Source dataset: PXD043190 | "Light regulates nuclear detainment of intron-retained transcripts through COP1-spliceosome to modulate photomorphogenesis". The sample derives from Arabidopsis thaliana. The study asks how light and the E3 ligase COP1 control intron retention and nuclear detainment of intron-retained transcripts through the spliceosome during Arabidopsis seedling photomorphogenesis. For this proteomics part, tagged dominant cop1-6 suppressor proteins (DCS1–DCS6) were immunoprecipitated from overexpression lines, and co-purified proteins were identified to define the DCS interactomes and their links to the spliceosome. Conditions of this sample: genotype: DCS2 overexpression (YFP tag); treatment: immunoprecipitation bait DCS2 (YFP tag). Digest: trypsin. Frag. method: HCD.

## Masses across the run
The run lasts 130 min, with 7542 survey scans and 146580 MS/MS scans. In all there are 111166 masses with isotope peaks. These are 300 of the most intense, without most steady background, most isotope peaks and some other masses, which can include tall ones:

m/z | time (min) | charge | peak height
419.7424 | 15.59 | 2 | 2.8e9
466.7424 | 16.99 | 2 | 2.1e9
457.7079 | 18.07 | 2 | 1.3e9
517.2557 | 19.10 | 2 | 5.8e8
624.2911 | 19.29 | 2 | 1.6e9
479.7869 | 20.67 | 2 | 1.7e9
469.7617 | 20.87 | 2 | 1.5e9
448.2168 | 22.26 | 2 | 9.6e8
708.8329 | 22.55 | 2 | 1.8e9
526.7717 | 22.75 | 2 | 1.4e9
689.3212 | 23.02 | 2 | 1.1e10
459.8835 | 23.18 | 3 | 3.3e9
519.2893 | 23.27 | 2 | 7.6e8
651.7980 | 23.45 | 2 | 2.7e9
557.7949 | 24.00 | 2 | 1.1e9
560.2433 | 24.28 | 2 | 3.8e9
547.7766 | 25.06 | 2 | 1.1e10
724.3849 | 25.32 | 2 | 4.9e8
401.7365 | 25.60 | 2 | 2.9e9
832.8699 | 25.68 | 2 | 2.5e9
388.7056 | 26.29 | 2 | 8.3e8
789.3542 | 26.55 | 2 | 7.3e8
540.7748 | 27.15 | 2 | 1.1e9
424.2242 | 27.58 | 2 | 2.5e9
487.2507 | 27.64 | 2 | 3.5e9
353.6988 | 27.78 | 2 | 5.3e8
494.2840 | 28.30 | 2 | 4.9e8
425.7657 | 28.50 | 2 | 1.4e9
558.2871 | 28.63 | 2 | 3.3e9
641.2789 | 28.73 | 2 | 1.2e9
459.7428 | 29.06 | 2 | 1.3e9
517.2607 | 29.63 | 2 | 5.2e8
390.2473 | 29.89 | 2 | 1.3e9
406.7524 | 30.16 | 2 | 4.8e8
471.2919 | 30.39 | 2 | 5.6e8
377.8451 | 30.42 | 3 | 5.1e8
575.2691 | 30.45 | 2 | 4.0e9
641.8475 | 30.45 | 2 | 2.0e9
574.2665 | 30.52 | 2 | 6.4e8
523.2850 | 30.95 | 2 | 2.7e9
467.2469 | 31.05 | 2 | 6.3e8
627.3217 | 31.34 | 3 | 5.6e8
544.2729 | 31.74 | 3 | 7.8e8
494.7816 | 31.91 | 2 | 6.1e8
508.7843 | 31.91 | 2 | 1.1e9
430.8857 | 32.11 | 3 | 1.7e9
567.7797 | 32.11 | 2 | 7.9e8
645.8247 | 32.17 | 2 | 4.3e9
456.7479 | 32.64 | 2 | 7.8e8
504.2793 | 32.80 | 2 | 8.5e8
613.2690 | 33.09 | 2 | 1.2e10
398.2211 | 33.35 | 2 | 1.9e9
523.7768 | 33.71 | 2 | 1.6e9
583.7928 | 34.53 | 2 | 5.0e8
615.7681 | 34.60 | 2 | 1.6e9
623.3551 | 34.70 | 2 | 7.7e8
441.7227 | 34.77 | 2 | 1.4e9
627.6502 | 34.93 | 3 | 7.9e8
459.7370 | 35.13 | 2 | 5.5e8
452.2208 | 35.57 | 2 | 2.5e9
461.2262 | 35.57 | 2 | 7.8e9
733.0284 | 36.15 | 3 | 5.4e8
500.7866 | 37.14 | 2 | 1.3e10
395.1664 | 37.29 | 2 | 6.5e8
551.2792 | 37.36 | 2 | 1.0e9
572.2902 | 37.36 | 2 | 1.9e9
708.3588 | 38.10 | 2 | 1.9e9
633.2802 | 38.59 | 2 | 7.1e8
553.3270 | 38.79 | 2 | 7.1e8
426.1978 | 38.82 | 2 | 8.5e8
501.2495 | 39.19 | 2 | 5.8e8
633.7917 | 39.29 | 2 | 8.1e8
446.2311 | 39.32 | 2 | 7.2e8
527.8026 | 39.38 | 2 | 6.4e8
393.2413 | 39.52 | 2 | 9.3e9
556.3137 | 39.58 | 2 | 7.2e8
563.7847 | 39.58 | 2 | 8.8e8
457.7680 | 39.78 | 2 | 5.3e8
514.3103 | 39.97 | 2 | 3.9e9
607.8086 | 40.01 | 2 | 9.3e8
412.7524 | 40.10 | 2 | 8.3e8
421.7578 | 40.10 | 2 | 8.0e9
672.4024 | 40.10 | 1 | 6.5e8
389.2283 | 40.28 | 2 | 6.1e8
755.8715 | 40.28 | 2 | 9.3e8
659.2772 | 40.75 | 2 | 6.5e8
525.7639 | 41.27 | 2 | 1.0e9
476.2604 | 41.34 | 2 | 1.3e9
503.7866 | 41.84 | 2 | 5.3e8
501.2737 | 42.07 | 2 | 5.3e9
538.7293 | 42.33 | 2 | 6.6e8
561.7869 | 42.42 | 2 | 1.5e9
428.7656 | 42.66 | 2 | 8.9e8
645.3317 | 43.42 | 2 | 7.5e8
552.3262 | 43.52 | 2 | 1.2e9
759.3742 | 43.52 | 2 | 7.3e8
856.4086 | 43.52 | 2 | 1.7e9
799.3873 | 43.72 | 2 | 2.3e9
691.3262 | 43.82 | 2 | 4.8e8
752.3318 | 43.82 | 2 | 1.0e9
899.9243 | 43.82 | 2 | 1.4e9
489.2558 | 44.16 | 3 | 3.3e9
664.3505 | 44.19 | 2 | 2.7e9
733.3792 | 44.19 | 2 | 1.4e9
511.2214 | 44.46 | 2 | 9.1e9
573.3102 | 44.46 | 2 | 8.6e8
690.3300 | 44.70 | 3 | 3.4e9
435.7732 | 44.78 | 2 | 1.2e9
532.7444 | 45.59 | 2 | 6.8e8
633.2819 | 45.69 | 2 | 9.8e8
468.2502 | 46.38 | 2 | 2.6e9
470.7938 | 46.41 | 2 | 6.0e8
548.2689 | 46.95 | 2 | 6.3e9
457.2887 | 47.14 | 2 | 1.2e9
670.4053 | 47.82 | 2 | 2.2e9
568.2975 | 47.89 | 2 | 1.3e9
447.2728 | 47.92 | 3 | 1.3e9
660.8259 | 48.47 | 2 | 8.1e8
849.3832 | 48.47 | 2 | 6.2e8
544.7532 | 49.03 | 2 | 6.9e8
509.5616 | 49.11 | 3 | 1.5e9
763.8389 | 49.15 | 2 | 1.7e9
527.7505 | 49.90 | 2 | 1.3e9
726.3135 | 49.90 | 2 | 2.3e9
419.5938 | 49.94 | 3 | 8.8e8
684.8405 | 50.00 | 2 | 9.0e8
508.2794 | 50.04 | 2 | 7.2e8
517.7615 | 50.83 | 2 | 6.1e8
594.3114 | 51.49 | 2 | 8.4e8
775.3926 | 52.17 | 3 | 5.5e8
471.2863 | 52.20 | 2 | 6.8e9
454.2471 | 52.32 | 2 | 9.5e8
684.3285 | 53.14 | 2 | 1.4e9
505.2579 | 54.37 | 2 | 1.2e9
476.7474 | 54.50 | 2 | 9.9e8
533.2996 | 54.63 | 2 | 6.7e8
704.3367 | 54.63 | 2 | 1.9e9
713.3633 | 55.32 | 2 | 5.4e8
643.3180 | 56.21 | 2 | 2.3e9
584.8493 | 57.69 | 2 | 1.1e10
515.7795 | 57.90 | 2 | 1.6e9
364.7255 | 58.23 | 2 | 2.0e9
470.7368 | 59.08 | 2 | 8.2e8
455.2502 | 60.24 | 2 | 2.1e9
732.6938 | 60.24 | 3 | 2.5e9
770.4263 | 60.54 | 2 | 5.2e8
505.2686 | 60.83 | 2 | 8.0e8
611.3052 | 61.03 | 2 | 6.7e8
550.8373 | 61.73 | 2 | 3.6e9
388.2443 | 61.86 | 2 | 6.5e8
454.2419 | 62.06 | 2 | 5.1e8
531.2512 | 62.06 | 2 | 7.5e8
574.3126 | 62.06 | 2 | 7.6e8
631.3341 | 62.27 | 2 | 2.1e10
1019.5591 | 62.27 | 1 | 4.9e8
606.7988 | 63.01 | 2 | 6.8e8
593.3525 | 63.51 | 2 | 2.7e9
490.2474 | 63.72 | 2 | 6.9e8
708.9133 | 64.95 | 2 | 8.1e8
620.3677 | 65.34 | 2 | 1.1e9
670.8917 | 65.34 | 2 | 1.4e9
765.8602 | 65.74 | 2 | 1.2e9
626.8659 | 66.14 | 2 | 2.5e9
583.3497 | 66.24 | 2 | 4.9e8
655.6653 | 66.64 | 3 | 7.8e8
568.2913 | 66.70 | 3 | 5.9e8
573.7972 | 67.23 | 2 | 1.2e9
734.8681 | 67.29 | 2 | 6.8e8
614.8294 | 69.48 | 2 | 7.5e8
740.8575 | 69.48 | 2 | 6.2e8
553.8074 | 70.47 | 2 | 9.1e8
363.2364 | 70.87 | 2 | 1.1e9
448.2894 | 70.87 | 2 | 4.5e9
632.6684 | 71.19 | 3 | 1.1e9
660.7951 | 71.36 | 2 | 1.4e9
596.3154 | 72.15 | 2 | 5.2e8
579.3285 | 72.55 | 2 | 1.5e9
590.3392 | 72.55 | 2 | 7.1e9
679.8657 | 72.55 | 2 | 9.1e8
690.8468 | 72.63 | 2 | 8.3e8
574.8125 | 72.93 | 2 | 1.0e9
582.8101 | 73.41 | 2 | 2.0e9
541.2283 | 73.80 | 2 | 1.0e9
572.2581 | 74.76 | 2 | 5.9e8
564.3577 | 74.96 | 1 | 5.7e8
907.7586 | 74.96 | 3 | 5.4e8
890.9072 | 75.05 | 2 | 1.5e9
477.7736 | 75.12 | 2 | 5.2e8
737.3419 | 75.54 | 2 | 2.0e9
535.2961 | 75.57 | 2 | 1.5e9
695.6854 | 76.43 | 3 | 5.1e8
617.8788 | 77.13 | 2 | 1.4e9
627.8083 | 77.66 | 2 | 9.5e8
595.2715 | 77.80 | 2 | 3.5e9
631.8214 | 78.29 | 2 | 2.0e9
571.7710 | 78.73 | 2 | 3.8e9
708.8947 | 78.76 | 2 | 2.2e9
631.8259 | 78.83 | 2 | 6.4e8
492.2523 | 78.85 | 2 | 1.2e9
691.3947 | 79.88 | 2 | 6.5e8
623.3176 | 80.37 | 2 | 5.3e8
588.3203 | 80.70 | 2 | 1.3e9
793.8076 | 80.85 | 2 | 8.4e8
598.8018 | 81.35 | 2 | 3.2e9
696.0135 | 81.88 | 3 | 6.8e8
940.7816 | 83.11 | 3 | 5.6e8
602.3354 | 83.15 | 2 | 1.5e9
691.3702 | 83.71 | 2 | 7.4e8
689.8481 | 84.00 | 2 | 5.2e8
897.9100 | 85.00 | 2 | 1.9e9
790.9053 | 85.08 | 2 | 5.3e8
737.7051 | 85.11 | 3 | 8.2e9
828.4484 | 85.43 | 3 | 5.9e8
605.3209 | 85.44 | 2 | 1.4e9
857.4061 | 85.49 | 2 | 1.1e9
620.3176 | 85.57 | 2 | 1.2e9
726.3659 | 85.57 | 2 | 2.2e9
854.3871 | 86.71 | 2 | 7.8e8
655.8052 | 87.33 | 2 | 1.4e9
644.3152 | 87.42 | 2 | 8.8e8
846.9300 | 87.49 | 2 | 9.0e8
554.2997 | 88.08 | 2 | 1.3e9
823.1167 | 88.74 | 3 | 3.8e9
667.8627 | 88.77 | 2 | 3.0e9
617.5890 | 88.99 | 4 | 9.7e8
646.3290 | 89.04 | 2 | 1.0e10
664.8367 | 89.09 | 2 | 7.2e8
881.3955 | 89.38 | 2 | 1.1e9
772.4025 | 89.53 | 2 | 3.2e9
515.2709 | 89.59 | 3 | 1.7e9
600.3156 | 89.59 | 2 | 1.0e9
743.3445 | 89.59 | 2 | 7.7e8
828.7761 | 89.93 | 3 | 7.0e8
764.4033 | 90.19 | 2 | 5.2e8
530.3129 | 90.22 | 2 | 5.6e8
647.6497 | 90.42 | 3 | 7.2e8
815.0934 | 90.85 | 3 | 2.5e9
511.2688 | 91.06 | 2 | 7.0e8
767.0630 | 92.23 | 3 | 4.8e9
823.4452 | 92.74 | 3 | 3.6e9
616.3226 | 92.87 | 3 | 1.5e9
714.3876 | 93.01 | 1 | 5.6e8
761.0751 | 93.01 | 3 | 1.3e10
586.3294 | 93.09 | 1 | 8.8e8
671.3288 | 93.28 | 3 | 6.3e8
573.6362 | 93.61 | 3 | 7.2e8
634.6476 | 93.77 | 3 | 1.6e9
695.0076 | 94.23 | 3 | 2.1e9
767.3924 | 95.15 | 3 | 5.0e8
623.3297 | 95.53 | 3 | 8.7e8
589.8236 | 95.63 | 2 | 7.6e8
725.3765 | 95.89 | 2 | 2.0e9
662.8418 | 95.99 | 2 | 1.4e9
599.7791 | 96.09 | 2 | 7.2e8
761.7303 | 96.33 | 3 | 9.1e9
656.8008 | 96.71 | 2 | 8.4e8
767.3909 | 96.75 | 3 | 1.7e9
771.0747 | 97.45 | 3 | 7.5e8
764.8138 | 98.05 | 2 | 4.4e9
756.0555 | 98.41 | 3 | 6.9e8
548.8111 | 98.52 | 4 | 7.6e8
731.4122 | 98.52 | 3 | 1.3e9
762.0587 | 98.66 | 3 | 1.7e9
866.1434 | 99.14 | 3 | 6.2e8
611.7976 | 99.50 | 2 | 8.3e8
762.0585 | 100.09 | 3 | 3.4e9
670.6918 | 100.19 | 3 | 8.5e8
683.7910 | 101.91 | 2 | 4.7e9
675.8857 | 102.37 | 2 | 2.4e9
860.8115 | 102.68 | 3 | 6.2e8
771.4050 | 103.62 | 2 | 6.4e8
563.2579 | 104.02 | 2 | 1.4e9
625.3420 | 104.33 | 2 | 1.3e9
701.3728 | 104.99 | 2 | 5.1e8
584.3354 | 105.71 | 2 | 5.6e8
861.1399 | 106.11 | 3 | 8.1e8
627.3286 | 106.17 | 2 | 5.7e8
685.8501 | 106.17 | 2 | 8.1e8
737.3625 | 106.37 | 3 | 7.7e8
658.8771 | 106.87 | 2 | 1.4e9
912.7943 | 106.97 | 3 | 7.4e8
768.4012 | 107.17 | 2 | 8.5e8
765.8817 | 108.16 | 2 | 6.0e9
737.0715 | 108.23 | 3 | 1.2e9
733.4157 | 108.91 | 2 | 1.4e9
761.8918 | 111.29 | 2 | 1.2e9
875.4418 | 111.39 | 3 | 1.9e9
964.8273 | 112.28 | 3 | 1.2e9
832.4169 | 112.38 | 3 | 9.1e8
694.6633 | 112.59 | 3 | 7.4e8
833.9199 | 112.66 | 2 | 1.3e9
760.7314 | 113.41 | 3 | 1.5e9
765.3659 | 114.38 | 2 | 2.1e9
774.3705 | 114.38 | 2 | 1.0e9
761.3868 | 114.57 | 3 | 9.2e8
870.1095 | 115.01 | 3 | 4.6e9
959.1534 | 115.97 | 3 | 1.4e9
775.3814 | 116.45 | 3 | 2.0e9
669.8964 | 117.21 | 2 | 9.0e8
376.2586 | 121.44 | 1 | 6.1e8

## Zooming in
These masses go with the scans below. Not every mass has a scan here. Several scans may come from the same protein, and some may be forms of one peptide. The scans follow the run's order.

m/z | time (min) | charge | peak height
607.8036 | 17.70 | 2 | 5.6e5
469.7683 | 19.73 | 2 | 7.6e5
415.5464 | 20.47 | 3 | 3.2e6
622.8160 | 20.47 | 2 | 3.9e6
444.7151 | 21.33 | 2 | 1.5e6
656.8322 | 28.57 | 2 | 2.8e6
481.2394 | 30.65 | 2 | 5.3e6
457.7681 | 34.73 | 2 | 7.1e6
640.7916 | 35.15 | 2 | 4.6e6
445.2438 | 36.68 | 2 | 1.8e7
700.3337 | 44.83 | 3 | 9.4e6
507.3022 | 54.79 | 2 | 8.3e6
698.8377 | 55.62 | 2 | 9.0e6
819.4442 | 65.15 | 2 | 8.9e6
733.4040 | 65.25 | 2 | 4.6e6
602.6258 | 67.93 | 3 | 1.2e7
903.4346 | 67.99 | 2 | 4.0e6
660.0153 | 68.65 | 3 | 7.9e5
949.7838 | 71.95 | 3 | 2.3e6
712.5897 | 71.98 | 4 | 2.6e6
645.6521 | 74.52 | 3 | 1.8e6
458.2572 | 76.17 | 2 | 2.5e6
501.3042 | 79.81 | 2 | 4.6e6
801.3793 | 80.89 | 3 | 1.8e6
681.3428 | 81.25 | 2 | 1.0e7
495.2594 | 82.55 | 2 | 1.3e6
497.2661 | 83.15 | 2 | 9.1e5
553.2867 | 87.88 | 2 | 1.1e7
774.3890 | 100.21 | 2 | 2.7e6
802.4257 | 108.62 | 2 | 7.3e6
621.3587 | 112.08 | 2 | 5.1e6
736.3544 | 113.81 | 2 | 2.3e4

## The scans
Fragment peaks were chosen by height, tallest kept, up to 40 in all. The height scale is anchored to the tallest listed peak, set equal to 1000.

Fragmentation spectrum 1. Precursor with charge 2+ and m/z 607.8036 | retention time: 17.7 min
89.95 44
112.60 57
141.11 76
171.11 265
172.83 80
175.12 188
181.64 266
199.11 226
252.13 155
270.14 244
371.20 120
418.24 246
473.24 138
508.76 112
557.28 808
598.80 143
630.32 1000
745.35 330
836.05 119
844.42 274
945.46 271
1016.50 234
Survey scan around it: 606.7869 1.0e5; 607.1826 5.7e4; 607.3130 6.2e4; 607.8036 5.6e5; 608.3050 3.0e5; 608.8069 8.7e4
Fragment annotation: y1 175.12, y3 418.24, y5 630.32, y6 745.35, y7 844.42, y8 945.46, y8++ 473.24, y9 1016.50, y9++ 508.76, y10++ 557.28, b2 199.11, b3 270.14, b4 371.20, b3-H2O 252.13, a2 171.11, prec-H2O++ 598.80
Best candidate: TPATVDPDKDR - 0.99
Protein: Probable xyloglucan glycosyltransferase 6 (CSLC6, Q9SRT3)

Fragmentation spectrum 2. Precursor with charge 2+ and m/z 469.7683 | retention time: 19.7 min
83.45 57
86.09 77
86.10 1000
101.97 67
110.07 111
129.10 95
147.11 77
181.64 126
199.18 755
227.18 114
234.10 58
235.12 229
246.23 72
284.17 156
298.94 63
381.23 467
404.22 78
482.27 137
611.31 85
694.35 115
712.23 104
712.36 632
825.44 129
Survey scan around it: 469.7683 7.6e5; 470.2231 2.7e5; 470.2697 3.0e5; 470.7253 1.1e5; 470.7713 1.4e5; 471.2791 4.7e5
Fragment annotation: y1 147.11, y2 284.17, y3 381.23, y4 482.27, y5 611.31, y6 712.36, y7 825.44, b2 227.18, y1-H2O 129.10, y6-H2O 694.35, y7-H2O++ 404.22, a2 199.18, int(PH) 235.12, imm L/I 86.10, imm H 110.07
Best candidate: LLTETPHK - 0.99
Protein: UDP-D-apiose/UDP-D-xylose synthase 1 (AXS1, Q9ZUY6)

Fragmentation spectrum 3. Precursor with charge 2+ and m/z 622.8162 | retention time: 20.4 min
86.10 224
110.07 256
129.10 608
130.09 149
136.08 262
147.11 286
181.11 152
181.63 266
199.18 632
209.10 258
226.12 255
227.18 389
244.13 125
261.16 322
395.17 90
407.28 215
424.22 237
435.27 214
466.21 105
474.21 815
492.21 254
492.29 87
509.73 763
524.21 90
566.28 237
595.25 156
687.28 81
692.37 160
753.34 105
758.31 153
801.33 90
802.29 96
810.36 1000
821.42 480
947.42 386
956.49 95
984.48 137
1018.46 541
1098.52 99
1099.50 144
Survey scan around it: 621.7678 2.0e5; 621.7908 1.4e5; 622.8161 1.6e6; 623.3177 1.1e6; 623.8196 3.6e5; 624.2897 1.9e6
Fragment annotation: y1 147.11, y2 261.16, y3 424.22, y6 753.34, y7 810.36, y8 947.42, y8++ 474.21, y9 1018.46, y9++ 509.73, y10++ 566.28, b2 227.18, b4 435.27, b5 492.29, b7 692.37, b8 821.42, b9 984.48, b10 1098.52, y1-H2O 129.10, y1-NH3 130.09, y2-NH3 244.13, a2 199.18, a4 407.28, int(AH-CO) 181.11, int(AH) 209.10, imm L/I 86.10, imm H 110.07, imm Y 136.08
Best candidate: LIAHGEAEYNK - 0.99
Protein: NADH dehydrogenase [ubiquinone] 1 beta subcomplex subunit 9 (CIB22, Q945M1)

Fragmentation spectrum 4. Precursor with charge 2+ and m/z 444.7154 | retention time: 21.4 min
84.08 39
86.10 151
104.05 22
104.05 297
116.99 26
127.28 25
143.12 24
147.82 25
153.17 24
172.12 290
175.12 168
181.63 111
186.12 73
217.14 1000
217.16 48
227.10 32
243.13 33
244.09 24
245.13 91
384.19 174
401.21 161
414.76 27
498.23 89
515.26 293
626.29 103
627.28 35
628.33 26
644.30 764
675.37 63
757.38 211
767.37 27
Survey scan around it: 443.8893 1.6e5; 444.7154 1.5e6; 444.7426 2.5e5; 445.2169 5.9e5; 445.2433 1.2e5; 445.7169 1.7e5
Fragment annotation: y1 175.12, y3 401.21, y4 515.26, y5 644.30, y6 757.38, b2 245.13, y3-NH3 384.19, y4-NH3 498.23, y5-H2O 626.29, y5-NH3 627.28, a2 217.14, int(PE) 227.10, int(IE) 243.13, int(EN) 244.09, imm L/I 86.10, imm M 104.05
Best candidate: MIENPER - 0.99
Protein: UDP-D-apiose/UDP-D-xylose synthase 1 (AXS1, Q9ZUY6) (or a close relative)

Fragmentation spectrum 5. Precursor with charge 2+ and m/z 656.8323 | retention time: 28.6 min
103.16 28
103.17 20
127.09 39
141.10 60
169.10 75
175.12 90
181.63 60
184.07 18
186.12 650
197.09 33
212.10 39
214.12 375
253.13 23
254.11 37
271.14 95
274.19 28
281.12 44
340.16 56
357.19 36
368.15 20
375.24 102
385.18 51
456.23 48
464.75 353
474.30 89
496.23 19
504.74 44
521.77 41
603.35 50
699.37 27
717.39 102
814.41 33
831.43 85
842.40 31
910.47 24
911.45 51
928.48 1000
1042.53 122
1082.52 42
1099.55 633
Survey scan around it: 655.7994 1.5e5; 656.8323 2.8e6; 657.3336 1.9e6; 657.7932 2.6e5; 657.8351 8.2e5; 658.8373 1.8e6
Fragment annotation: y1 175.12, y2 274.19, y3 375.24, y4 474.30, y5 603.35, y6 717.39, y7 831.43, y8 928.48, y8++ 464.75, y9 1042.53, y9++ 521.77, y10 1099.55, b2 214.12, b3 271.14, b4 385.18, y6-H2O 699.37, y7-NH3 814.41, y8-H2O 910.47, y8-NH3 911.45, y8-NH3++ 456.23, y10-NH3 1082.52, b2-NH3 197.09, b3-H2O 253.13, b3-NH3 254.11, b4-NH3 368.15, a2 186.12, a4 357.19, int(NP) 212.10
Best candidate: NVGNPNNEVTVR - 0.99
Protein: UDP-D-apiose/UDP-D-xylose synthase 1 (AXS1, Q9ZUY6) (or a close relative)

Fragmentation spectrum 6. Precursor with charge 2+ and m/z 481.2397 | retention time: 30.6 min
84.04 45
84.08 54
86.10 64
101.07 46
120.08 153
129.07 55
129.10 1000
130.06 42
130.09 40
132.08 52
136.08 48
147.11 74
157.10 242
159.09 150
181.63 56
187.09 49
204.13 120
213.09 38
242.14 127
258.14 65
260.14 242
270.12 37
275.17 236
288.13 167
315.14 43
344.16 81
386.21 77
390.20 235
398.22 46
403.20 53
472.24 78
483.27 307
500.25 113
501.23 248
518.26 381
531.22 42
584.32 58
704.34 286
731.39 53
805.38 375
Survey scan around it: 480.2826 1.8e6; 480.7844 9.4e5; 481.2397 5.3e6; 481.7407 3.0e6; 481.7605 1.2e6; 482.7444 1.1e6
Fragment annotation: y1 147.11, y2 204.13, y3 275.17, y4 390.20, y5 518.26, y6 704.34, y7 805.38, y7++ 403.20, b2 157.10, b3 258.14, y1-NH3 130.09, y5-H2O 500.25, y5-NH3 501.23, y6-NH3++ 344.16, a2 129.10, prec-H2O++ 472.24, int(AG) 129.07, int(TW-CO) 260.14, int(TW-H2O) 270.12, int(TW) 288.13, int(TWQD) 531.22, imm Q-NH3 84.04, imm K-NH3 84.08, imm Q 101.07, imm W 159.09
Best candidate: GVTWQDAGK - 0.99
Protein: Chlorophyll a-b binding protein CP29.2, chloroplastic (LHCB4.2, Q9XF88) (or a close relative)

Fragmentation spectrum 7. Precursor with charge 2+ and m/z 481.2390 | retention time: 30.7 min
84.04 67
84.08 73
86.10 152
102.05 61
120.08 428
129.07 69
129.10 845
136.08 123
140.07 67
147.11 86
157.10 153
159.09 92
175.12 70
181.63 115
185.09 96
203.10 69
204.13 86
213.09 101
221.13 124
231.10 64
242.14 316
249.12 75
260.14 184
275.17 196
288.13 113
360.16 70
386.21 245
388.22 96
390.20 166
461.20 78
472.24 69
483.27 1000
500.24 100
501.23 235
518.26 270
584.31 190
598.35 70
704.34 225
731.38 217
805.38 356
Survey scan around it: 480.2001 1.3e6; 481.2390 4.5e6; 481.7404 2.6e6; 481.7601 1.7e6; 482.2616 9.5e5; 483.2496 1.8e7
The same precursor as scan 6 and at about the same time. Recurring here: that scan's b2, y1, y2, y3, y4, y5, y6 and y7.
Fragment annotation: y1 147.11, y2 204.13, y3 275.17, y4 390.20, y5 518.26, y6 704.34, y7 805.38, b2 157.10, y5-H2O 500.24, y5-NH3 501.23, a2 129.10, prec-H2O++ 472.24, imm Q-NH3 84.04, imm K-NH3 84.08, imm W 159.09
Best candidate: GVTWQDAGK - 0.99
Protein: Chlorophyll a-b binding protein CP29.2, chloroplastic (LHCB4.2, Q9XF88) (or a close relative)

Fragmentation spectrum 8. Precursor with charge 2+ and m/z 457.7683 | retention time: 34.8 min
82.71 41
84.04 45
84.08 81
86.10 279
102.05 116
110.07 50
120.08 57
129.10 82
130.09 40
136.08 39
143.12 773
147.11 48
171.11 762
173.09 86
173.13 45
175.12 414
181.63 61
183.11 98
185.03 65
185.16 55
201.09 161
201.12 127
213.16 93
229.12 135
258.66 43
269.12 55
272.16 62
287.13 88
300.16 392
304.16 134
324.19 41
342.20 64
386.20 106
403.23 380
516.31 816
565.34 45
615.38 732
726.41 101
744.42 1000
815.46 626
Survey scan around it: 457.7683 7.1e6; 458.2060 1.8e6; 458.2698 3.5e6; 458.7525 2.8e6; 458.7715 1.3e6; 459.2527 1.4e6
Fragment annotation: y1 175.12, y2 304.16, y3 403.23, y4 516.31, y4++ 258.66, y5 615.38, y6 744.42, y7 815.46, b2 171.11, b3 300.16, y2-NH3 287.13, y3-NH3 386.20, y6-H2O 726.41, a2 143.12, int(AE-CO) 173.09, int(VI-CO) 185.16, int(AE) 201.09, int(EV-CO) 201.12, int(VI) 213.16, int(EV) 229.12, int(EVI-H2O) 324.19, int(EVI) 342.20, imm E-H2O 84.04, imm L/I 86.10, imm E 102.05
Best candidate: VAEVIVER - 0.99
Protein: Protein IQ-DOMAIN 2 (IQD2, Q93ZH7)

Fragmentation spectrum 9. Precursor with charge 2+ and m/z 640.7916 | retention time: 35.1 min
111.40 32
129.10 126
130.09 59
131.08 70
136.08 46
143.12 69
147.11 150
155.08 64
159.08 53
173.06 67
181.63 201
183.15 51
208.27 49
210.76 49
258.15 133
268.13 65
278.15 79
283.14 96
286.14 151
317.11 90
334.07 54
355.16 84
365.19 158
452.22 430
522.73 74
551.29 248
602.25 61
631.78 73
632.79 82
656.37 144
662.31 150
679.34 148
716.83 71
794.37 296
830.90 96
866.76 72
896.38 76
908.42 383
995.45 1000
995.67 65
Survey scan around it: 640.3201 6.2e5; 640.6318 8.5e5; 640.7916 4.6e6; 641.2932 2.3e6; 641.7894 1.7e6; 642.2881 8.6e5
Fragment annotation: y1 147.11, y2 278.15, y3 365.19, y4 452.22, y5 551.29, y6 679.34, y7 794.37, y8 908.42, y9 995.45, b2 173.06, b3 286.14, b6 602.25, y1-H2O 129.10, y1-NH3 130.09, y6-NH3 662.31, b3-H2O 268.13, b4-H2O 355.16, a3 258.15, int(SND) 317.11
Best candidate: DGLSNDQVSSMK - 0.99
Protein: Probable calcium-binding protein CML14 (CML14, Q8VZ50)

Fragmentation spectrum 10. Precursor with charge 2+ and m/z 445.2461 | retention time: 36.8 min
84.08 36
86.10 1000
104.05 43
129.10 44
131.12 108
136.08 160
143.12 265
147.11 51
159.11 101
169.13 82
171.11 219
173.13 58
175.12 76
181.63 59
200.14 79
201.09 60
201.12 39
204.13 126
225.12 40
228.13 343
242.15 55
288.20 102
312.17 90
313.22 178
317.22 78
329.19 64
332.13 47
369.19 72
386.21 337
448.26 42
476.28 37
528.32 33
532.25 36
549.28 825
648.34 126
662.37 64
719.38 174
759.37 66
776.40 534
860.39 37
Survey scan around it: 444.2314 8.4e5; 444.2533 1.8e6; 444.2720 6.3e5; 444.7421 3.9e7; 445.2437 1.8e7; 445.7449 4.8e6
Fragment annotation: y1 175.12, y3 329.19, y4 386.21, y5 549.28, y6 662.37, y7 719.38, y8 776.40, b2 171.11, b3 228.13, y3-NH3 312.17, y4-NH3 369.19, y5-NH3 532.25, a2 143.12, a3 200.14, imm L/I 86.10, imm Y 136.08
Best candidate: LGGIYGPGR - 0.99
Protein: At1g19690 (At1g19690, Q147R9)

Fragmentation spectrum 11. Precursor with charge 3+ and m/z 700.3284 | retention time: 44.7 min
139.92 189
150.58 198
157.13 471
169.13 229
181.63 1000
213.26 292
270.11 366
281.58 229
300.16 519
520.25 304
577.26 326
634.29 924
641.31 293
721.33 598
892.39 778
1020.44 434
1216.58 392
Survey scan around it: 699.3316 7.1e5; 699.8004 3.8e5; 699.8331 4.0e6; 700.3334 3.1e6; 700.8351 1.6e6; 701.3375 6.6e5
Fragment annotation: y6 520.25, y7 577.26, y8 634.29, y9 721.33, y11 892.39, y12 1020.44, y14 1216.58, b3 300.16, a2 157.13, int(GPD) 270.11
Best candidate: AIDVSGPDGAPVQGNSGGGSSGGR - 0.90
Protein: Cold shock protein 2 (CSP2, Q41188)

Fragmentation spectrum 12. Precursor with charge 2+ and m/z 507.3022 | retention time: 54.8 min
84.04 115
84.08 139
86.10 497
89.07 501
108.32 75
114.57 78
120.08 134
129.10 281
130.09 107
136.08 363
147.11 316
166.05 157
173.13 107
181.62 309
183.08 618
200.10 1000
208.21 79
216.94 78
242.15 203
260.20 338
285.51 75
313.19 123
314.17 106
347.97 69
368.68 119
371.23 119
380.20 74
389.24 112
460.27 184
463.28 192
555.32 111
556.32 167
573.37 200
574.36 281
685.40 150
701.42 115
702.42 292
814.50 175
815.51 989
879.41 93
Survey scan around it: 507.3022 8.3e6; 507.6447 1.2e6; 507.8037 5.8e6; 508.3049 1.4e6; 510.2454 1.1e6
Fragment annotation: y1 147.11, y2 260.20, y3 389.24, y4 460.27, y5 573.37, y6 701.42, y7 814.50, b2 200.10, b3 313.19, y1-H2O 129.10, y1-NH3 130.09, y3-H2O 371.23, b2-NH3 183.08, int(QL) 242.15, int(LAE) 314.17, imm E-H2O 84.04, imm K-NH3 84.08, imm L/I 86.10
Best candidate: AQLQLAEIK - 0.99
Protein: Chlorophyll a-b binding protein CP29.2, chloroplastic (LHCB4.2, Q9XF88) (or a close relative)

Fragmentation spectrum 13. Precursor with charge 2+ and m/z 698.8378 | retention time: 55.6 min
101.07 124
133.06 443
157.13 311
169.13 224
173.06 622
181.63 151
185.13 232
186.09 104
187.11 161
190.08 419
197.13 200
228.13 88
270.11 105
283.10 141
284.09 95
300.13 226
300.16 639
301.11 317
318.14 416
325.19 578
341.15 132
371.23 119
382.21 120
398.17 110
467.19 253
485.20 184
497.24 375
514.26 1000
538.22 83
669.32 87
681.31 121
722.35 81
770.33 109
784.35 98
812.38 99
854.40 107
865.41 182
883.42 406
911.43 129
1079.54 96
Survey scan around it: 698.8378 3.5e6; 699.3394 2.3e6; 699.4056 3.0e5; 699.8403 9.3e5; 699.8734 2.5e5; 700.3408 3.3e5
Against scan 11, this peptide measures about 702.30 Da lighter. Shared peaks include that scan's b3. Moved by the same mass: that scan's y11 to 190.08 (y2 here), y12 to 318.14 (y3 here).
Fragment annotation: y1 133.06, y2 190.08, y3 318.14, y5 514.26, y9 854.40, y10 911.43, b2 185.13, b3 300.16, b9 812.38, b10 883.42, b12 1079.54, y2-NH3 173.06, y3-NH3 301.11, y5-NH3 497.24, b10-H2O 865.41, a2 157.13, int(PV-CO) 169.13, int(QG) 186.09, int(VS) 187.11, int(PV) 197.13, int(VQ) 228.13, int(GPD) 270.11, int(PVQ) 325.19, int(PDGA) 341.15, int(PVQG) 382.21, imm Q 101.07
Best candidate: AIDVSGPDGAPVQGN - 0.99
Protein: Cold shock protein 2 (CSP2, Q41188)

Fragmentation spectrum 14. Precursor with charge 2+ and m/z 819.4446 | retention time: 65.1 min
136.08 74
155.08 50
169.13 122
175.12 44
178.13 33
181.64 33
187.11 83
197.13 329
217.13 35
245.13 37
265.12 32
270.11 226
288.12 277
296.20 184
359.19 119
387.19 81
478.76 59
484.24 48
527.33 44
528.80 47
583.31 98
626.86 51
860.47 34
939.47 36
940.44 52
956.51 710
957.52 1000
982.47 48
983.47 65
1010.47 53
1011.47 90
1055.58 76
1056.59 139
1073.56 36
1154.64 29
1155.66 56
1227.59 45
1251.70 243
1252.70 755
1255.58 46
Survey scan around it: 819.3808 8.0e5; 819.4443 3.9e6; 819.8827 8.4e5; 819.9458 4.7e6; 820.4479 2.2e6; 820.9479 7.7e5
Fragment annotation: y1 175.12, y5 527.33, y10 956.51, y10++ 478.76, y11 1055.58, y12 1154.64, y13 1251.70, b3 288.12, b4 387.19, b5 484.24, b6 583.31, b2-H2O 155.08, b3-H2O 270.11, a4 359.19, int(VPV) 296.20
Best candidate: ATDVPVVPSSSAPGVVR - 0.90
Protein: Protein IQ-DOMAIN 2 (IQD2, Q93ZH7)

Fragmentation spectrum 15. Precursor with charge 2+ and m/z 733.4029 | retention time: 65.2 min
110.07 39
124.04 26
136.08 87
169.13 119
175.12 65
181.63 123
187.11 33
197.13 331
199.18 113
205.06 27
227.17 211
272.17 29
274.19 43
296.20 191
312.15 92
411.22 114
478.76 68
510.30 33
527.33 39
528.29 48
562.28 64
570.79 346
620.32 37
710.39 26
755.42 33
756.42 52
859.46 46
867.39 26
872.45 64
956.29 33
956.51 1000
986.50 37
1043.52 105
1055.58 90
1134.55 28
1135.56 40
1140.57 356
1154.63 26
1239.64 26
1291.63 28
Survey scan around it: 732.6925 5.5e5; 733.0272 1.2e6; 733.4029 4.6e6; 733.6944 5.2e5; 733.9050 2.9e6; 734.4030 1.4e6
Compared with scan 14, this peptide measures about 172.08 Da lighter. Shared peaks include scan 14's y1, y5, y10, y10++ and y11. Moved by the same mass: that scan's b5 to 312.15 (b3 here), b6 to 411.22 (b4 here).
Fragment annotation: y1 175.12, y2 274.19, y5 527.33, y9 859.46, y10 956.51, y10++ 478.76, y11 1055.58, y11++ 528.29, b3 312.15, b4 411.22, b5 510.30, a2 187.11, int(VP-CO) 169.13, int(VP) 197.13, int(VPV) 296.20
Best candidate: DVPVVPSSSAPGVVR - 0.99
Protein: Protein IQ-DOMAIN 2 (IQD2, Q93ZH7)

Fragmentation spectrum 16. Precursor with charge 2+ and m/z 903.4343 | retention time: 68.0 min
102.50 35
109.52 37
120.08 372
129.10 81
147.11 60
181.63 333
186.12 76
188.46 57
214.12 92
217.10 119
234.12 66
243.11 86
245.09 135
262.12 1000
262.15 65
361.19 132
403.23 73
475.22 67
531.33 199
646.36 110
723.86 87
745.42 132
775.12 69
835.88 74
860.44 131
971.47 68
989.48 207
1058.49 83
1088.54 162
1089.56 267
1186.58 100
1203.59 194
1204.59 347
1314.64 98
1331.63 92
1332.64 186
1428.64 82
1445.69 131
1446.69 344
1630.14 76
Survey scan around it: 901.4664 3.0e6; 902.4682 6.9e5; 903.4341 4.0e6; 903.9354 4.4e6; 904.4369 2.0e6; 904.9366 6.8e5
Fragment annotation: y1 147.11, y4 531.33, y5 646.36, y6 745.42, y7 860.44, y8 989.48, y9 1088.54, y10 1203.59, y11 1331.63, y12 1445.69, b2 262.12, b3 361.19, b4 475.22, y1-H2O 129.10, y8-H2O 971.47, y12-NH3 1428.64, b2-NH3 245.09, a2 234.12, int(NV-CO) 186.12, int(NV) 214.12, int(NQ) 243.11, imm F 120.08
Best candidate: FNVNQDVEDVDRIDK - 0.99
Protein: NADH dehydrogenase [ubiquinone] 1 beta subcomplex subunit 9 (CIB22, Q945M1)

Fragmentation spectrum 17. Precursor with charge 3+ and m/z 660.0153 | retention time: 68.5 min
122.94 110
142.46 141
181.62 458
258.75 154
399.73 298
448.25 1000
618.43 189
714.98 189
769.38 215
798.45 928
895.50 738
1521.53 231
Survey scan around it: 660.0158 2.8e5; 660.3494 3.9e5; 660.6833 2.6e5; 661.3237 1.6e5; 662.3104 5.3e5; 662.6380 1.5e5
Fragment annotation: y7 798.45, y7++ 399.73, y8 895.50, y8++ 448.25, b8 769.38
Best candidate: LAEGQNGVISNPPVVDNVR - 0.60
Protein: Protein IQ-DOMAIN 2 (IQD2, Q93ZH7), if the peptide is right

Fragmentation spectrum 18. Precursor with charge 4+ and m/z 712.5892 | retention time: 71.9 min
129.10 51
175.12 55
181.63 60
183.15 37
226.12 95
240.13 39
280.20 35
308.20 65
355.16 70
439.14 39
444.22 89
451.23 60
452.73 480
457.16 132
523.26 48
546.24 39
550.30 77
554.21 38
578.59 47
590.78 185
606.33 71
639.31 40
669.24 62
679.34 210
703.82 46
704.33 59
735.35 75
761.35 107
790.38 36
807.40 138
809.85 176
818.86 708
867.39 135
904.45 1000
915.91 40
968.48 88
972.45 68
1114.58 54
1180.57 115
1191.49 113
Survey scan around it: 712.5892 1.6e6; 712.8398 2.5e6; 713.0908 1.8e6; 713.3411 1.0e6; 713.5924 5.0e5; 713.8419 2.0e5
Fragment annotation: y1 175.12, y3 451.23, y3++ 226.12, y4 550.30, y5 679.34, y6 807.40, y7 904.45, y7++ 452.73, y9 1114.58, y10++ 606.33, b9 968.48, b11 1180.57, b11++ 590.78, b12++ 639.31, b13++ 703.82, b14++ 761.35, b15++ 818.86, b15+++ 546.24, b16++ 867.39, b16+++ 578.59, b17++ 915.91, b18++ 972.45, y6-NH3 790.38, y7-NH3++ 444.22, b15-H2O++ 809.85, int(PPI) 308.20, int(PQE) 355.16, int(DPED) 457.16, int(PGRPD) 523.26, int(PDPED) 554.21, int(PDPEDD) 669.24, b13++ 13C 704.33
Best candidate: TSEKPGRPDPDPEDDPPIPQEVFER - 0.99
Protein: Uncharacterized protein PAM68-like (At5g52780, Q9LTD9)

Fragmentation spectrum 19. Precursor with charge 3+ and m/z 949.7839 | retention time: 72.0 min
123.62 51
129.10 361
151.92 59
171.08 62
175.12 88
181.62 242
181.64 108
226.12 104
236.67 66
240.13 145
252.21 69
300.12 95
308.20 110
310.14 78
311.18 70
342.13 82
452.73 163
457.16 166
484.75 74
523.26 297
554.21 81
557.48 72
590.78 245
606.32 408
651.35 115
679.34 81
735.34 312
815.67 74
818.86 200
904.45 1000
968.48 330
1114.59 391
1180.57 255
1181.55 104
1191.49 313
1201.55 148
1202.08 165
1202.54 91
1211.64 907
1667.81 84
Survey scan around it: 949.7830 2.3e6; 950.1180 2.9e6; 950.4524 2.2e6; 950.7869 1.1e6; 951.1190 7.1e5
The same neutral mass as scan 18, at another charge and at about the same time. Recurring here: scan 18's b15++, y1, y3++, y5, y7, y7++, y9 and y10++.
Fragment annotation: y1 175.12, y3++ 226.12, y5 679.34, y7 904.45, y7++ 452.73, y9 1114.59, y10 1211.64, y10++ 606.32, y14 1667.81, y21++ 1201.55, b9 968.48, b9++ 484.75, b11 1180.57, b11++ 590.78, b15++ 818.86, b2-H2O 171.08, b3-H2O 300.12, int(PPI) 308.20, int(PDP) 310.14, int(DPE) 342.13, int(DPED) 457.16, int(PGRPD) 523.26, int(PDPED) 554.21
Best candidate: TSEKPGRPDPDPEDDPPIPQEVFER - 0.90
Protein: Uncharacterized protein PAM68-like (At5g52780, Q9LTD9)

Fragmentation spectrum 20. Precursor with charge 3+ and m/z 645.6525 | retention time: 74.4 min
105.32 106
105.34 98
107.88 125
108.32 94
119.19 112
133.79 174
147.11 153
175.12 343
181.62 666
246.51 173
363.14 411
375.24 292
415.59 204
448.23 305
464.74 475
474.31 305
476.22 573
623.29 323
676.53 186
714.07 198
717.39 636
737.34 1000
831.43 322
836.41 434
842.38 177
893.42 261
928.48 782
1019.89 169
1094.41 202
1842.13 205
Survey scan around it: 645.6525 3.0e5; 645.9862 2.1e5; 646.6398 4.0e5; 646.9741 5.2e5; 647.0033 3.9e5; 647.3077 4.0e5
Relative to scan 5, this peptide measures about 622.29 Da heavier. Recurring here: scan 5's y1, y3, y4, y6, y7, y8 and y8++. Shifted by that mass: that scan's b2 to 836.41 (b8 here), b3 to 893.42 (b9 here).
Fragment annotation: y1 175.12, y3 375.24, y4 474.31, y6 717.39, y7 831.43, y8 928.48, y8++ 464.74, b4 363.14, b5 476.22, b6 623.29, b7 737.34, b8 836.41, b9 893.42, a5 448.23
Best candidate: AN[-17.0265]GHIFNVGNPNNEVTVR - 0.70
Protein: UDP-D-apiose/UDP-D-xylose synthase 1 (AXS1, Q9ZUY6) (or a close relative), if the peptide is right

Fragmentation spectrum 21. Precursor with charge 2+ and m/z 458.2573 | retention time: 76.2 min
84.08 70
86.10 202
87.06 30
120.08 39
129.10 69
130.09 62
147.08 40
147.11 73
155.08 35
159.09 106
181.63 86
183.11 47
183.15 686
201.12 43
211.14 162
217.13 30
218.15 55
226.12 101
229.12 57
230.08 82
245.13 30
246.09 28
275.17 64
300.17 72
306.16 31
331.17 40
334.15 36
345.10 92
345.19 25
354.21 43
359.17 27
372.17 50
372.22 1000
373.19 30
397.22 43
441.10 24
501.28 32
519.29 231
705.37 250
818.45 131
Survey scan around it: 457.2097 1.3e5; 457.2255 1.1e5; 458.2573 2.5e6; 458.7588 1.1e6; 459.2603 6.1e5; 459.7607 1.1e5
Fragment annotation: y1 147.11, y2 218.15, y3 275.17, y4 372.22, y5 519.29, y6 705.37, y7 818.45, b2 211.14, b3 397.22, y1-H2O 129.10, y1-NH3 130.09, y2-NH3 201.12, y4-H2O 354.21, a2 183.15, int(PG) 155.08, int(FP-CO) 217.13, int(PGA) 226.12, int(FP) 245.13, int(LW) 300.17, int(WF-CO) 306.16, int(WF) 334.15, int(FPGA) 373.19, imm K-NH3 84.08, imm L/I 86.10, imm F 120.08, imm W 159.09
Best candidate: PLWFPGAK - 0.99
Protein: Chlorophyll a-b binding protein CP29.2, chloroplastic (LHCB4.2, Q9XF88)

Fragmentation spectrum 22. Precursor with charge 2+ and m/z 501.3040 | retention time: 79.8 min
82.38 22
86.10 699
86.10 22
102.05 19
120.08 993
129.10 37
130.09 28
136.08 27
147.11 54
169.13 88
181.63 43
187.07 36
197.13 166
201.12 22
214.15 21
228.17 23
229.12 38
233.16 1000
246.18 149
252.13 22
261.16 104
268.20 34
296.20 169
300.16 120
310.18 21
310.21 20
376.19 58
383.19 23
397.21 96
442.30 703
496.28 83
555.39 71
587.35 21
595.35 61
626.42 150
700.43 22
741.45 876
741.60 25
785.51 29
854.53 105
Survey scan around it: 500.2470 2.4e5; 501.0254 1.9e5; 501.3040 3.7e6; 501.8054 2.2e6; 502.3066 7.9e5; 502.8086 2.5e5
Fragment annotation: y1 147.11, y2 246.18, y4 442.30, y5 555.39, y6 626.42, y7 741.45, y8 854.53, b2 261.16, b3 376.19, y1-H2O 129.10, y1-NH3 130.09, y2-H2O 228.17, a2 233.16, int(PV-CO) 169.13, int(DA) 187.07, int(PV) 197.13, int(ID-CO) 201.12, int(ID) 229.12, int(PVV) 296.20, int(IDA) 300.16, int(LPV) 310.21, int(DALP) 397.21, imm L/I 86.10, imm F 120.08
Best candidate: FIDALPVVK - 0.99
Protein: UDP-D-apiose/UDP-D-xylose synthase 1 (AXS1, Q9ZUY6) (or a close relative)

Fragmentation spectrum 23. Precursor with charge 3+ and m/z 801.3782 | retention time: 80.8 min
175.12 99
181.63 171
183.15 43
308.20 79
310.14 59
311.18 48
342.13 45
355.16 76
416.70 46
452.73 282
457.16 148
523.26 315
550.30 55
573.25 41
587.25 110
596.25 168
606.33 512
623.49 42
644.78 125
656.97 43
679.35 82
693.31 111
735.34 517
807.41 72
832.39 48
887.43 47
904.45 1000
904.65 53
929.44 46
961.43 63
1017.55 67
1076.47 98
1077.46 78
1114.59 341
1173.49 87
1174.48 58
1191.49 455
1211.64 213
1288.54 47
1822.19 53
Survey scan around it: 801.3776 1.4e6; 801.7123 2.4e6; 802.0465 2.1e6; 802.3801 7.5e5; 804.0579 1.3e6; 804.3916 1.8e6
Relative to scan 18, this peptide measures about 445.21 Da lighter. Recurring here: scan 18's y1, y4, y5, y6, y7, y7++, y9 and y10++. Shifted by that mass, divided by the ion's charge: that scan's b9 to 523.26 (b5 here), b11 to 735.34 (b7 here), b12++ to 416.70 (b8++ here), b15++ to 596.25 (b11++ here), b16++ to 644.78 (b12++ here).
Fragment annotation: y1 175.12, y4 550.30, y5 679.35, y6 807.41, y7 904.45, y7++ 452.73, y8 1017.55, y9 1114.59, y10 1211.64, y10++ 606.33, b3 311.18, b5 523.26, b7 735.34, b8 832.39, b8++ 416.70, b9 961.43, b10 1076.47, b11 1191.49, b11++ 596.25, b12 1288.54, b12++ 644.78, b13++ 693.31, y7-NH3 887.43, b11-H2O 1173.49, b11-NH3 1174.48, b11-H2O++ 587.25, int(PPI) 308.20, int(PDP) 310.14, int(DPE) 342.13, int(PQE) 355.16, int(DPED) 457.16
Best candidate: PGRPDPDPEDDPPIPQEVFER - 0.99
Protein: Uncharacterized protein PAM68-like (At5g52780, Q9LTD9)

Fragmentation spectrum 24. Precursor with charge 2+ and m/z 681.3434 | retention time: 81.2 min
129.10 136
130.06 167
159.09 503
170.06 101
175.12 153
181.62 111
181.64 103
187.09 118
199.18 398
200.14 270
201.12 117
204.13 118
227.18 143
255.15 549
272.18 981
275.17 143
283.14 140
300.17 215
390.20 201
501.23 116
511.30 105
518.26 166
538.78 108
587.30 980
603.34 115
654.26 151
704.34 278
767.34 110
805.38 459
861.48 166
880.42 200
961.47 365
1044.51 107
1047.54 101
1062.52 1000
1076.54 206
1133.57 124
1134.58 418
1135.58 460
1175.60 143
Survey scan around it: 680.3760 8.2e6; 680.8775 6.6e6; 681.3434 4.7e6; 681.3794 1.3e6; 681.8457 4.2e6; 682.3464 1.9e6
Against scan 6, this peptide measures about 400.21 Da heavier. Recurring here: that scan's y2, y3, y4, y5, y6 and y7.
Fragment annotation: y2 204.13, y3 275.17, y4 390.20, y5 518.26, y6 704.34, y7 805.38, y9 961.47, y10 1062.52, y11 1175.60, b2 300.17, y1-H2O 129.10, y5-NH3 501.23, y10-H2O 1044.51, a2 272.18, int(VT) 201.12, imm W 159.09
Best candidate: WLTGVTWQDAGK - 0.99
Protein: Chlorophyll a-b binding protein CP29.2, chloroplastic (LHCB4.2, Q9XF88) (or a close relative)

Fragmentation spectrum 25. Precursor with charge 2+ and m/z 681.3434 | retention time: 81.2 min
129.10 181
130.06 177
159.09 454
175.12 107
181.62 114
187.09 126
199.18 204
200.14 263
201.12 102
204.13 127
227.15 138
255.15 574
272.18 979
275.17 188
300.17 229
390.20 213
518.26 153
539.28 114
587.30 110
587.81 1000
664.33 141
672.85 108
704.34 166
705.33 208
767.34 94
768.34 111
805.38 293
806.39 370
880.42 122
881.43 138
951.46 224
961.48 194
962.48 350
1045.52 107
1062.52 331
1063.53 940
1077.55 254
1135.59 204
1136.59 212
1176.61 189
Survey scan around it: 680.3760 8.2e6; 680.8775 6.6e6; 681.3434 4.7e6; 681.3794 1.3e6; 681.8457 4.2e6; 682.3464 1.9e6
Same precursor as scan 24 and at about the same time. The peaks in common include that scan's y2, y3, y4, y5, y6, y7, y9 and y10.
Fragment annotation: y2 204.13, y3 275.17, y4 390.20, y5 518.26, y6 704.34, y7 805.38, y9 961.48, y10 1062.52, b2 300.17, y1-H2O 129.10, a2 272.18, imm W 159.09
Best candidate: WLTGVTWQDAGK - 0.99
Protein: Chlorophyll a-b binding protein CP29.2, chloroplastic (LHCB4.2, Q9XF88) (or a close relative)

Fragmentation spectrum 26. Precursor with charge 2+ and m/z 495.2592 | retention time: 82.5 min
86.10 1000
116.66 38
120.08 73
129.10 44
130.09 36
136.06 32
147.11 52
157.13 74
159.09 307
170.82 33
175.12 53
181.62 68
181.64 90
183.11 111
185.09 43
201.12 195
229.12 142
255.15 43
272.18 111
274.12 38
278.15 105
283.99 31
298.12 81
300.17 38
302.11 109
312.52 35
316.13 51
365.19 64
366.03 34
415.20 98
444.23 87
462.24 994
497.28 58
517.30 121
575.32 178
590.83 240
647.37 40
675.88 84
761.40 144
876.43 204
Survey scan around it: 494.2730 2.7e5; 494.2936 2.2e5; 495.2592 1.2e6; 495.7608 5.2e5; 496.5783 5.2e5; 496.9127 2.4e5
Fragment annotation: y1 147.11, y2 278.15, y3 365.19, y4 462.24, y5 575.32, y6 761.40, y7 876.43, b2 229.12, b3 415.20, y1-H2O 129.10, y1-NH3 130.09, y4-H2O 444.23, a2 201.12, int(PS) 185.09, int(WI-CO) 272.18, int(DW-CO) 274.12, int(PSM-H2O) 298.12, int(WI) 300.17, int(DW) 302.11, int(PSM) 316.13, imm L/I 86.10, imm W 159.09
Best candidate: IDWIPSMK - 0.99
Protein: UDP-glycosyltransferase 85A2 (UGT85A2, Q9ZWJ3) (or a close relative)

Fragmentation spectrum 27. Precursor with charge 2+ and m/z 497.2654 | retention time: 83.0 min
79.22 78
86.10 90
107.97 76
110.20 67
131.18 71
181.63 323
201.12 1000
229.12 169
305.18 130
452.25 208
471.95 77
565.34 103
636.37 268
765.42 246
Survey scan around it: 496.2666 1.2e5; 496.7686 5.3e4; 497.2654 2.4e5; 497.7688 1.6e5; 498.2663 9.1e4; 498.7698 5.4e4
Fragment annotation: y3 305.18, y4 452.25, y5 565.34, y6 636.37, y7 765.42, b2 229.12, a2 201.12, imm L/I 86.10
Best candidate: DLEAIFASK - 0.99
Protein: Bacterial Ig-like domain-containing protein (C24_LOCUS15037, A0A5S9XIV5)

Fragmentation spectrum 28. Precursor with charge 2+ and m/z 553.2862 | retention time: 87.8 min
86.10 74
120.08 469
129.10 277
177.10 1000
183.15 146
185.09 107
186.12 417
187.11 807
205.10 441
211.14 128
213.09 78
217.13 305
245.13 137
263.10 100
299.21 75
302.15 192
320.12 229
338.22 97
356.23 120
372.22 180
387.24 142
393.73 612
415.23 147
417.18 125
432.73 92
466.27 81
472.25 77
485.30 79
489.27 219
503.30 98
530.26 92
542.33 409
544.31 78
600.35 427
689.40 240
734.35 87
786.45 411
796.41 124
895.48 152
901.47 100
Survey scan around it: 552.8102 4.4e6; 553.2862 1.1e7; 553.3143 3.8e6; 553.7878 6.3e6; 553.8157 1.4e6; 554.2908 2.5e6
Fragment annotation: y2 187.11, y4 372.22, y5 485.30, y6 542.33, y7 689.40, y8 786.45, y8++ 393.73, y9 901.47, b2 205.10, b3 320.12, b4 417.18, b7 734.35, a2 177.10, int(DP-CO) 185.09, int(GK) 186.12, int(DP) 213.09, int(PF-CO) 217.13, int(PF) 245.13, int(FD) 263.10, int(LGK) 299.21, int(PFG) 302.15, int(GLGK) 356.23, int(PFGL) 415.23, int(PFGLG) 472.25, int(PFGLGK) 600.35, imm L/I 86.10, imm F 120.08
Best candidate: GFDPFGLGKPA - 0.99
Protein: Chlorophyll a-b binding protein CP29.2, chloroplastic (LHCB4.2, Q9XF88) (or a close relative)

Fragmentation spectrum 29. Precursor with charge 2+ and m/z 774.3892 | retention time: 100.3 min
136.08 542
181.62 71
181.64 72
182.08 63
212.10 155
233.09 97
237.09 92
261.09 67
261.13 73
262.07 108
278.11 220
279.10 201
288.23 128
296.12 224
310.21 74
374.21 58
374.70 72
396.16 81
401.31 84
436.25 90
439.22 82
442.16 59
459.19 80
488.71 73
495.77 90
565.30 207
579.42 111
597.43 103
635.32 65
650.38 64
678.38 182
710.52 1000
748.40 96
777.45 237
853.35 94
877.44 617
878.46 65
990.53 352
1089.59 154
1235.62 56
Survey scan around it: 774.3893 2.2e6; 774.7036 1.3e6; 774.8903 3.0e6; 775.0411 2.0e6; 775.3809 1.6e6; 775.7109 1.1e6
Fragment annotation: y1 182.08, y2 296.12, y3 459.19, y11 1235.62, b2 212.10, b7 635.32, b8 748.40, b9 877.44, b10 990.53, b11 1089.59, y2-H2O 278.11, y2-NH3 279.10, y3-NH3 442.16, int(PPAGI) 436.25, int(PPAGIE) 565.30, imm Y 136.08
Best candidate: NPTPPAGIEIVYNY - 0.99
Protein: NADH dehydrogenase [ubiquinone] 1 beta subcomplex subunit 9 (CIB22, Q945M1)

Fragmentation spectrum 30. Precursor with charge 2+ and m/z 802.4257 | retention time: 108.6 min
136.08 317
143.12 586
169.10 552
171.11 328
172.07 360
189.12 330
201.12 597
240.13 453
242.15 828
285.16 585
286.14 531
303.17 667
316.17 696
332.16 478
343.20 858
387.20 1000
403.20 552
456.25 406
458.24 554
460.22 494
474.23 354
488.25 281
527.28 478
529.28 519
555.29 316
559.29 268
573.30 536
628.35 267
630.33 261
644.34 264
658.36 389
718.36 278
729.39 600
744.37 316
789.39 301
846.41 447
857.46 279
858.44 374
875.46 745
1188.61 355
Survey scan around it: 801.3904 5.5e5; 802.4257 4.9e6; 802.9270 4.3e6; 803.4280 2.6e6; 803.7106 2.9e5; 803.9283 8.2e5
Fragment annotation: y2 189.12, y3 303.17, y9 875.46, b3 242.15, b4 343.20, b7 658.36, b8 729.39, b13 1188.61, y2-H2O 171.11, y3-H2O 285.16, y3-NH3 286.14, y5-NH3 456.25, y6-NH3 527.28, y9-NH3 858.44, int(APA) 240.13, int(PAF) 316.17, int(PAY) 332.16, int(PAFA) 387.20, int(APAY) 403.20, int(PAYAG) 460.22, int(PAFAPA) 555.29, int(PAYAGI) 573.30, imm Y 136.08
Best candidate: AAVTPAFAPAYAGINGL - 0.90
Protein: Germin-like protein subfamily 3 member 3 (GER3, P94072)

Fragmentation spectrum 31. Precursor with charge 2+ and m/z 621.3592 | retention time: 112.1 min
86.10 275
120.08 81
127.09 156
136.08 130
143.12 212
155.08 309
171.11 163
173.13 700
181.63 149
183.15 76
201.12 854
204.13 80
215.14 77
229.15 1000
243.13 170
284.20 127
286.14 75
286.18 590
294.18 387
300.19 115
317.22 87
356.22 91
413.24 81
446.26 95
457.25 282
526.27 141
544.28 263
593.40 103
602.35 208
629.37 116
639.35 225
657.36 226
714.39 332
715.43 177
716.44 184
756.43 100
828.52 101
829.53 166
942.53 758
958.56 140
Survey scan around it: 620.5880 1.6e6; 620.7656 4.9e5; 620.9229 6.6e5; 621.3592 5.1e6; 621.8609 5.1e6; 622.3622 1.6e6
Fragment annotation: y2 229.15, y3 286.18, y9 942.53, b2 201.12, b3 300.19, b7 756.43, a2 173.13, int(GP-CO) 127.09, int(IG-CO) 143.12, int(GP) 155.08, int(IG) 171.11, int(VPP) 294.18, int(PPVY) 457.25, int(PPVYS) 544.28, int(PPVYSI) 657.36, imm L/I 86.10, imm Y 136.08
Best candidate: SIVPPVYSIGPL - 0.70
Protein: UDP-glycosyltransferase 85A2 (UGT85A2, Q9ZWJ3), if the peptide is right

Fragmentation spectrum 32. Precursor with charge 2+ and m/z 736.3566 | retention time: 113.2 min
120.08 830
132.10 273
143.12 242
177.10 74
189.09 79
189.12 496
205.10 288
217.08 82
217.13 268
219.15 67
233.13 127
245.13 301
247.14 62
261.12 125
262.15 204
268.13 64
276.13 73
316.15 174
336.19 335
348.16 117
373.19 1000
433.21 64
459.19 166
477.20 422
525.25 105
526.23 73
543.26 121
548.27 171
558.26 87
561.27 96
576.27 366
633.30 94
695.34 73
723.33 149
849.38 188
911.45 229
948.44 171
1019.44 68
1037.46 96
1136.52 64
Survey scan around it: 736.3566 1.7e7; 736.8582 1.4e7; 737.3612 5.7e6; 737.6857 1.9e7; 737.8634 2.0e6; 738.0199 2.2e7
Fragment annotation: y1 132.10, y2 189.12, y3 336.19, y8 911.45, b2 189.09, b4 433.21, b5 561.27, b9 1037.46, b10 1136.52, b3-H2O 268.13, b5-H2O 543.26, b9-H2O 1019.44, int(SEV) 316.15, int(PYS) 348.16, int(PFQ) 373.19, int(PYSE) 477.20, int(PYSEV) 576.27, int(PFQPY) 633.30, int(PYSEVF) 723.33, imm F 120.08
Best candidate: STPFQPYSEVFGI - 0.50; STPFQPYSEVFGL - 0.50
Protein: Chlorophyll a-b binding protein CP29.2, chloroplastic (LHCB4.2, Q9XF88) (or a close relative)

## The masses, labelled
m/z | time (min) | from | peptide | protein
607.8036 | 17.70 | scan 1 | TPATVDPDKDR | CSLC6
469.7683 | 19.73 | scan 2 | LLTETPHK | AXS1
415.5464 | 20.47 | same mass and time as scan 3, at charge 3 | LIAHGEAEYNK | CIB22
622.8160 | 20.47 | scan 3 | LIAHGEAEYNK | CIB22
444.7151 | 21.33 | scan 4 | MIENPER | AXS1 (or a close relative)
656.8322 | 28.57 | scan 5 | NVGNPNNEVTVR | AXS1 (or a close relative)
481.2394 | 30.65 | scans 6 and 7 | GVTWQDAGK | LHCB4.2 (or a close relative)
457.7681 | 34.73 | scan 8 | VAEVIVER | IQD2
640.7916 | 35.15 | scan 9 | DGLSNDQVSSMK | CML14
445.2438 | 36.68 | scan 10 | LGGIYGPGR | At1g19690 (Q147R9)
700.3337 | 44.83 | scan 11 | AIDVSGPDGAPVQGNSGGGSSGGR | CSP2
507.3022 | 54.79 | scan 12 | AQLQLAEIK | LHCB4.2 (or a close relative)
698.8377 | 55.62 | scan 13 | AIDVSGPDGAPVQGN | CSP2
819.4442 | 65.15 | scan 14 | ATDVPVVPSSSAPGVVR | IQD2
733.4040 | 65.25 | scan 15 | DVPVVPSSSAPGVVR | IQD2
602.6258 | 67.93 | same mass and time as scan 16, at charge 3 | FNVNQDVEDVDRIDK | CIB22
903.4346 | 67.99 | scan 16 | FNVNQDVEDVDRIDK | CIB22
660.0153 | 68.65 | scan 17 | LAEGQNGVISNPPVVDNVR (uncertain) | IQD2, if the peptide is right
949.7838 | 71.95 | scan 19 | TSEKPGRPDPDPEDDPPIPQEVFER | At5g52780
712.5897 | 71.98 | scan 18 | TSEKPGRPDPDPEDDPPIPQEVFER | At5g52780
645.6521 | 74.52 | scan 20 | AN[-17.0265]GHIFNVGNPNNEVTVR (uncertain) | AXS1 (or a close relative), if the peptide is right
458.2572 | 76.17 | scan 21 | PLWFPGAK | LHCB4.2
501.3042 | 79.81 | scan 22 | FIDALPVVK | AXS1 (or a close relative)
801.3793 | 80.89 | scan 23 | PGRPDPDPEDDPPIPQEVFER | At5g52780
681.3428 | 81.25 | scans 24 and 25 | WLTGVTWQDAGK | LHCB4.2 (or a close relative)
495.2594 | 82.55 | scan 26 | IDWIPSMK | UGT85A2 (or a close relative)
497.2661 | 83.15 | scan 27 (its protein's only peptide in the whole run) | DLEAIFASK | Bacterial Ig-like domain-containing protein (A0A5S9XIV5) (rests on one peptide)
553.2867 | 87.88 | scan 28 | GFDPFGLGKPA | LHCB4.2 (or a close relative)
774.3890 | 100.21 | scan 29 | NPTPPAGIEIVYNY | CIB22
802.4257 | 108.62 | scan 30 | AAVTPAFAPAYAGINGL | GER3
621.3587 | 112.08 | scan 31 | SIVPPVYSIGPL (uncertain) | UGT85A2, if the peptide is right
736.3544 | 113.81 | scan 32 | STPFQPYSEVFGI (I or L uncertain) | LHCB4.2 (or a close relative)

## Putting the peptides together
- Scans 2, 4, 5 and 22: 4 peptides of UDP-D-apiose/UDP-D-xylose synthase 1 (AXS1, Q9ZUY6). These scans cover residues 37-44, 117-125, 275-281 and 288-299 of its 389 residues. 3 of the peptides could also come from a close relative. Scan 20 may belong here too.
- Scans 3, 16 and 29: 3 peptides of NADH dehydrogenase [ubiquinone] 1 beta subcomplex subunit 9 (CIB22, Q945M1). These scans cover residues 52-77 and 98-111 of its 117 residues.
- Scans 6, 7, 12, 21, 24, 25, 28 and 32: 6 peptides of Chlorophyll a-b binding protein CP29.2, chloroplastic (LHCB4.2, Q9XF88). These scans cover residues 53-60, 74-84, 118-130, 156-167 and 233-241 of its 287 residues. 5 of the peptides could also come from a close relative.
- Scans 8, 14 and 15: 3 peptides of Protein IQ-DOMAIN 2 (IQD2, Q93ZH7). These scans cover residues 61-68 and 85-101 of its 461 residues. Scan 17 may belong here too.
- Scans 11 and 13: 2 peptides of Cold shock protein 2 (CSP2, Q41188). These scans cover residues 71-94 of its 203 residues.
- Scans 18, 19 and 23: 2 peptides of Uncharacterized protein PAM68-like (At5g52780, Q9LTD9). These scans cover residues 55-79 of its 168 residues.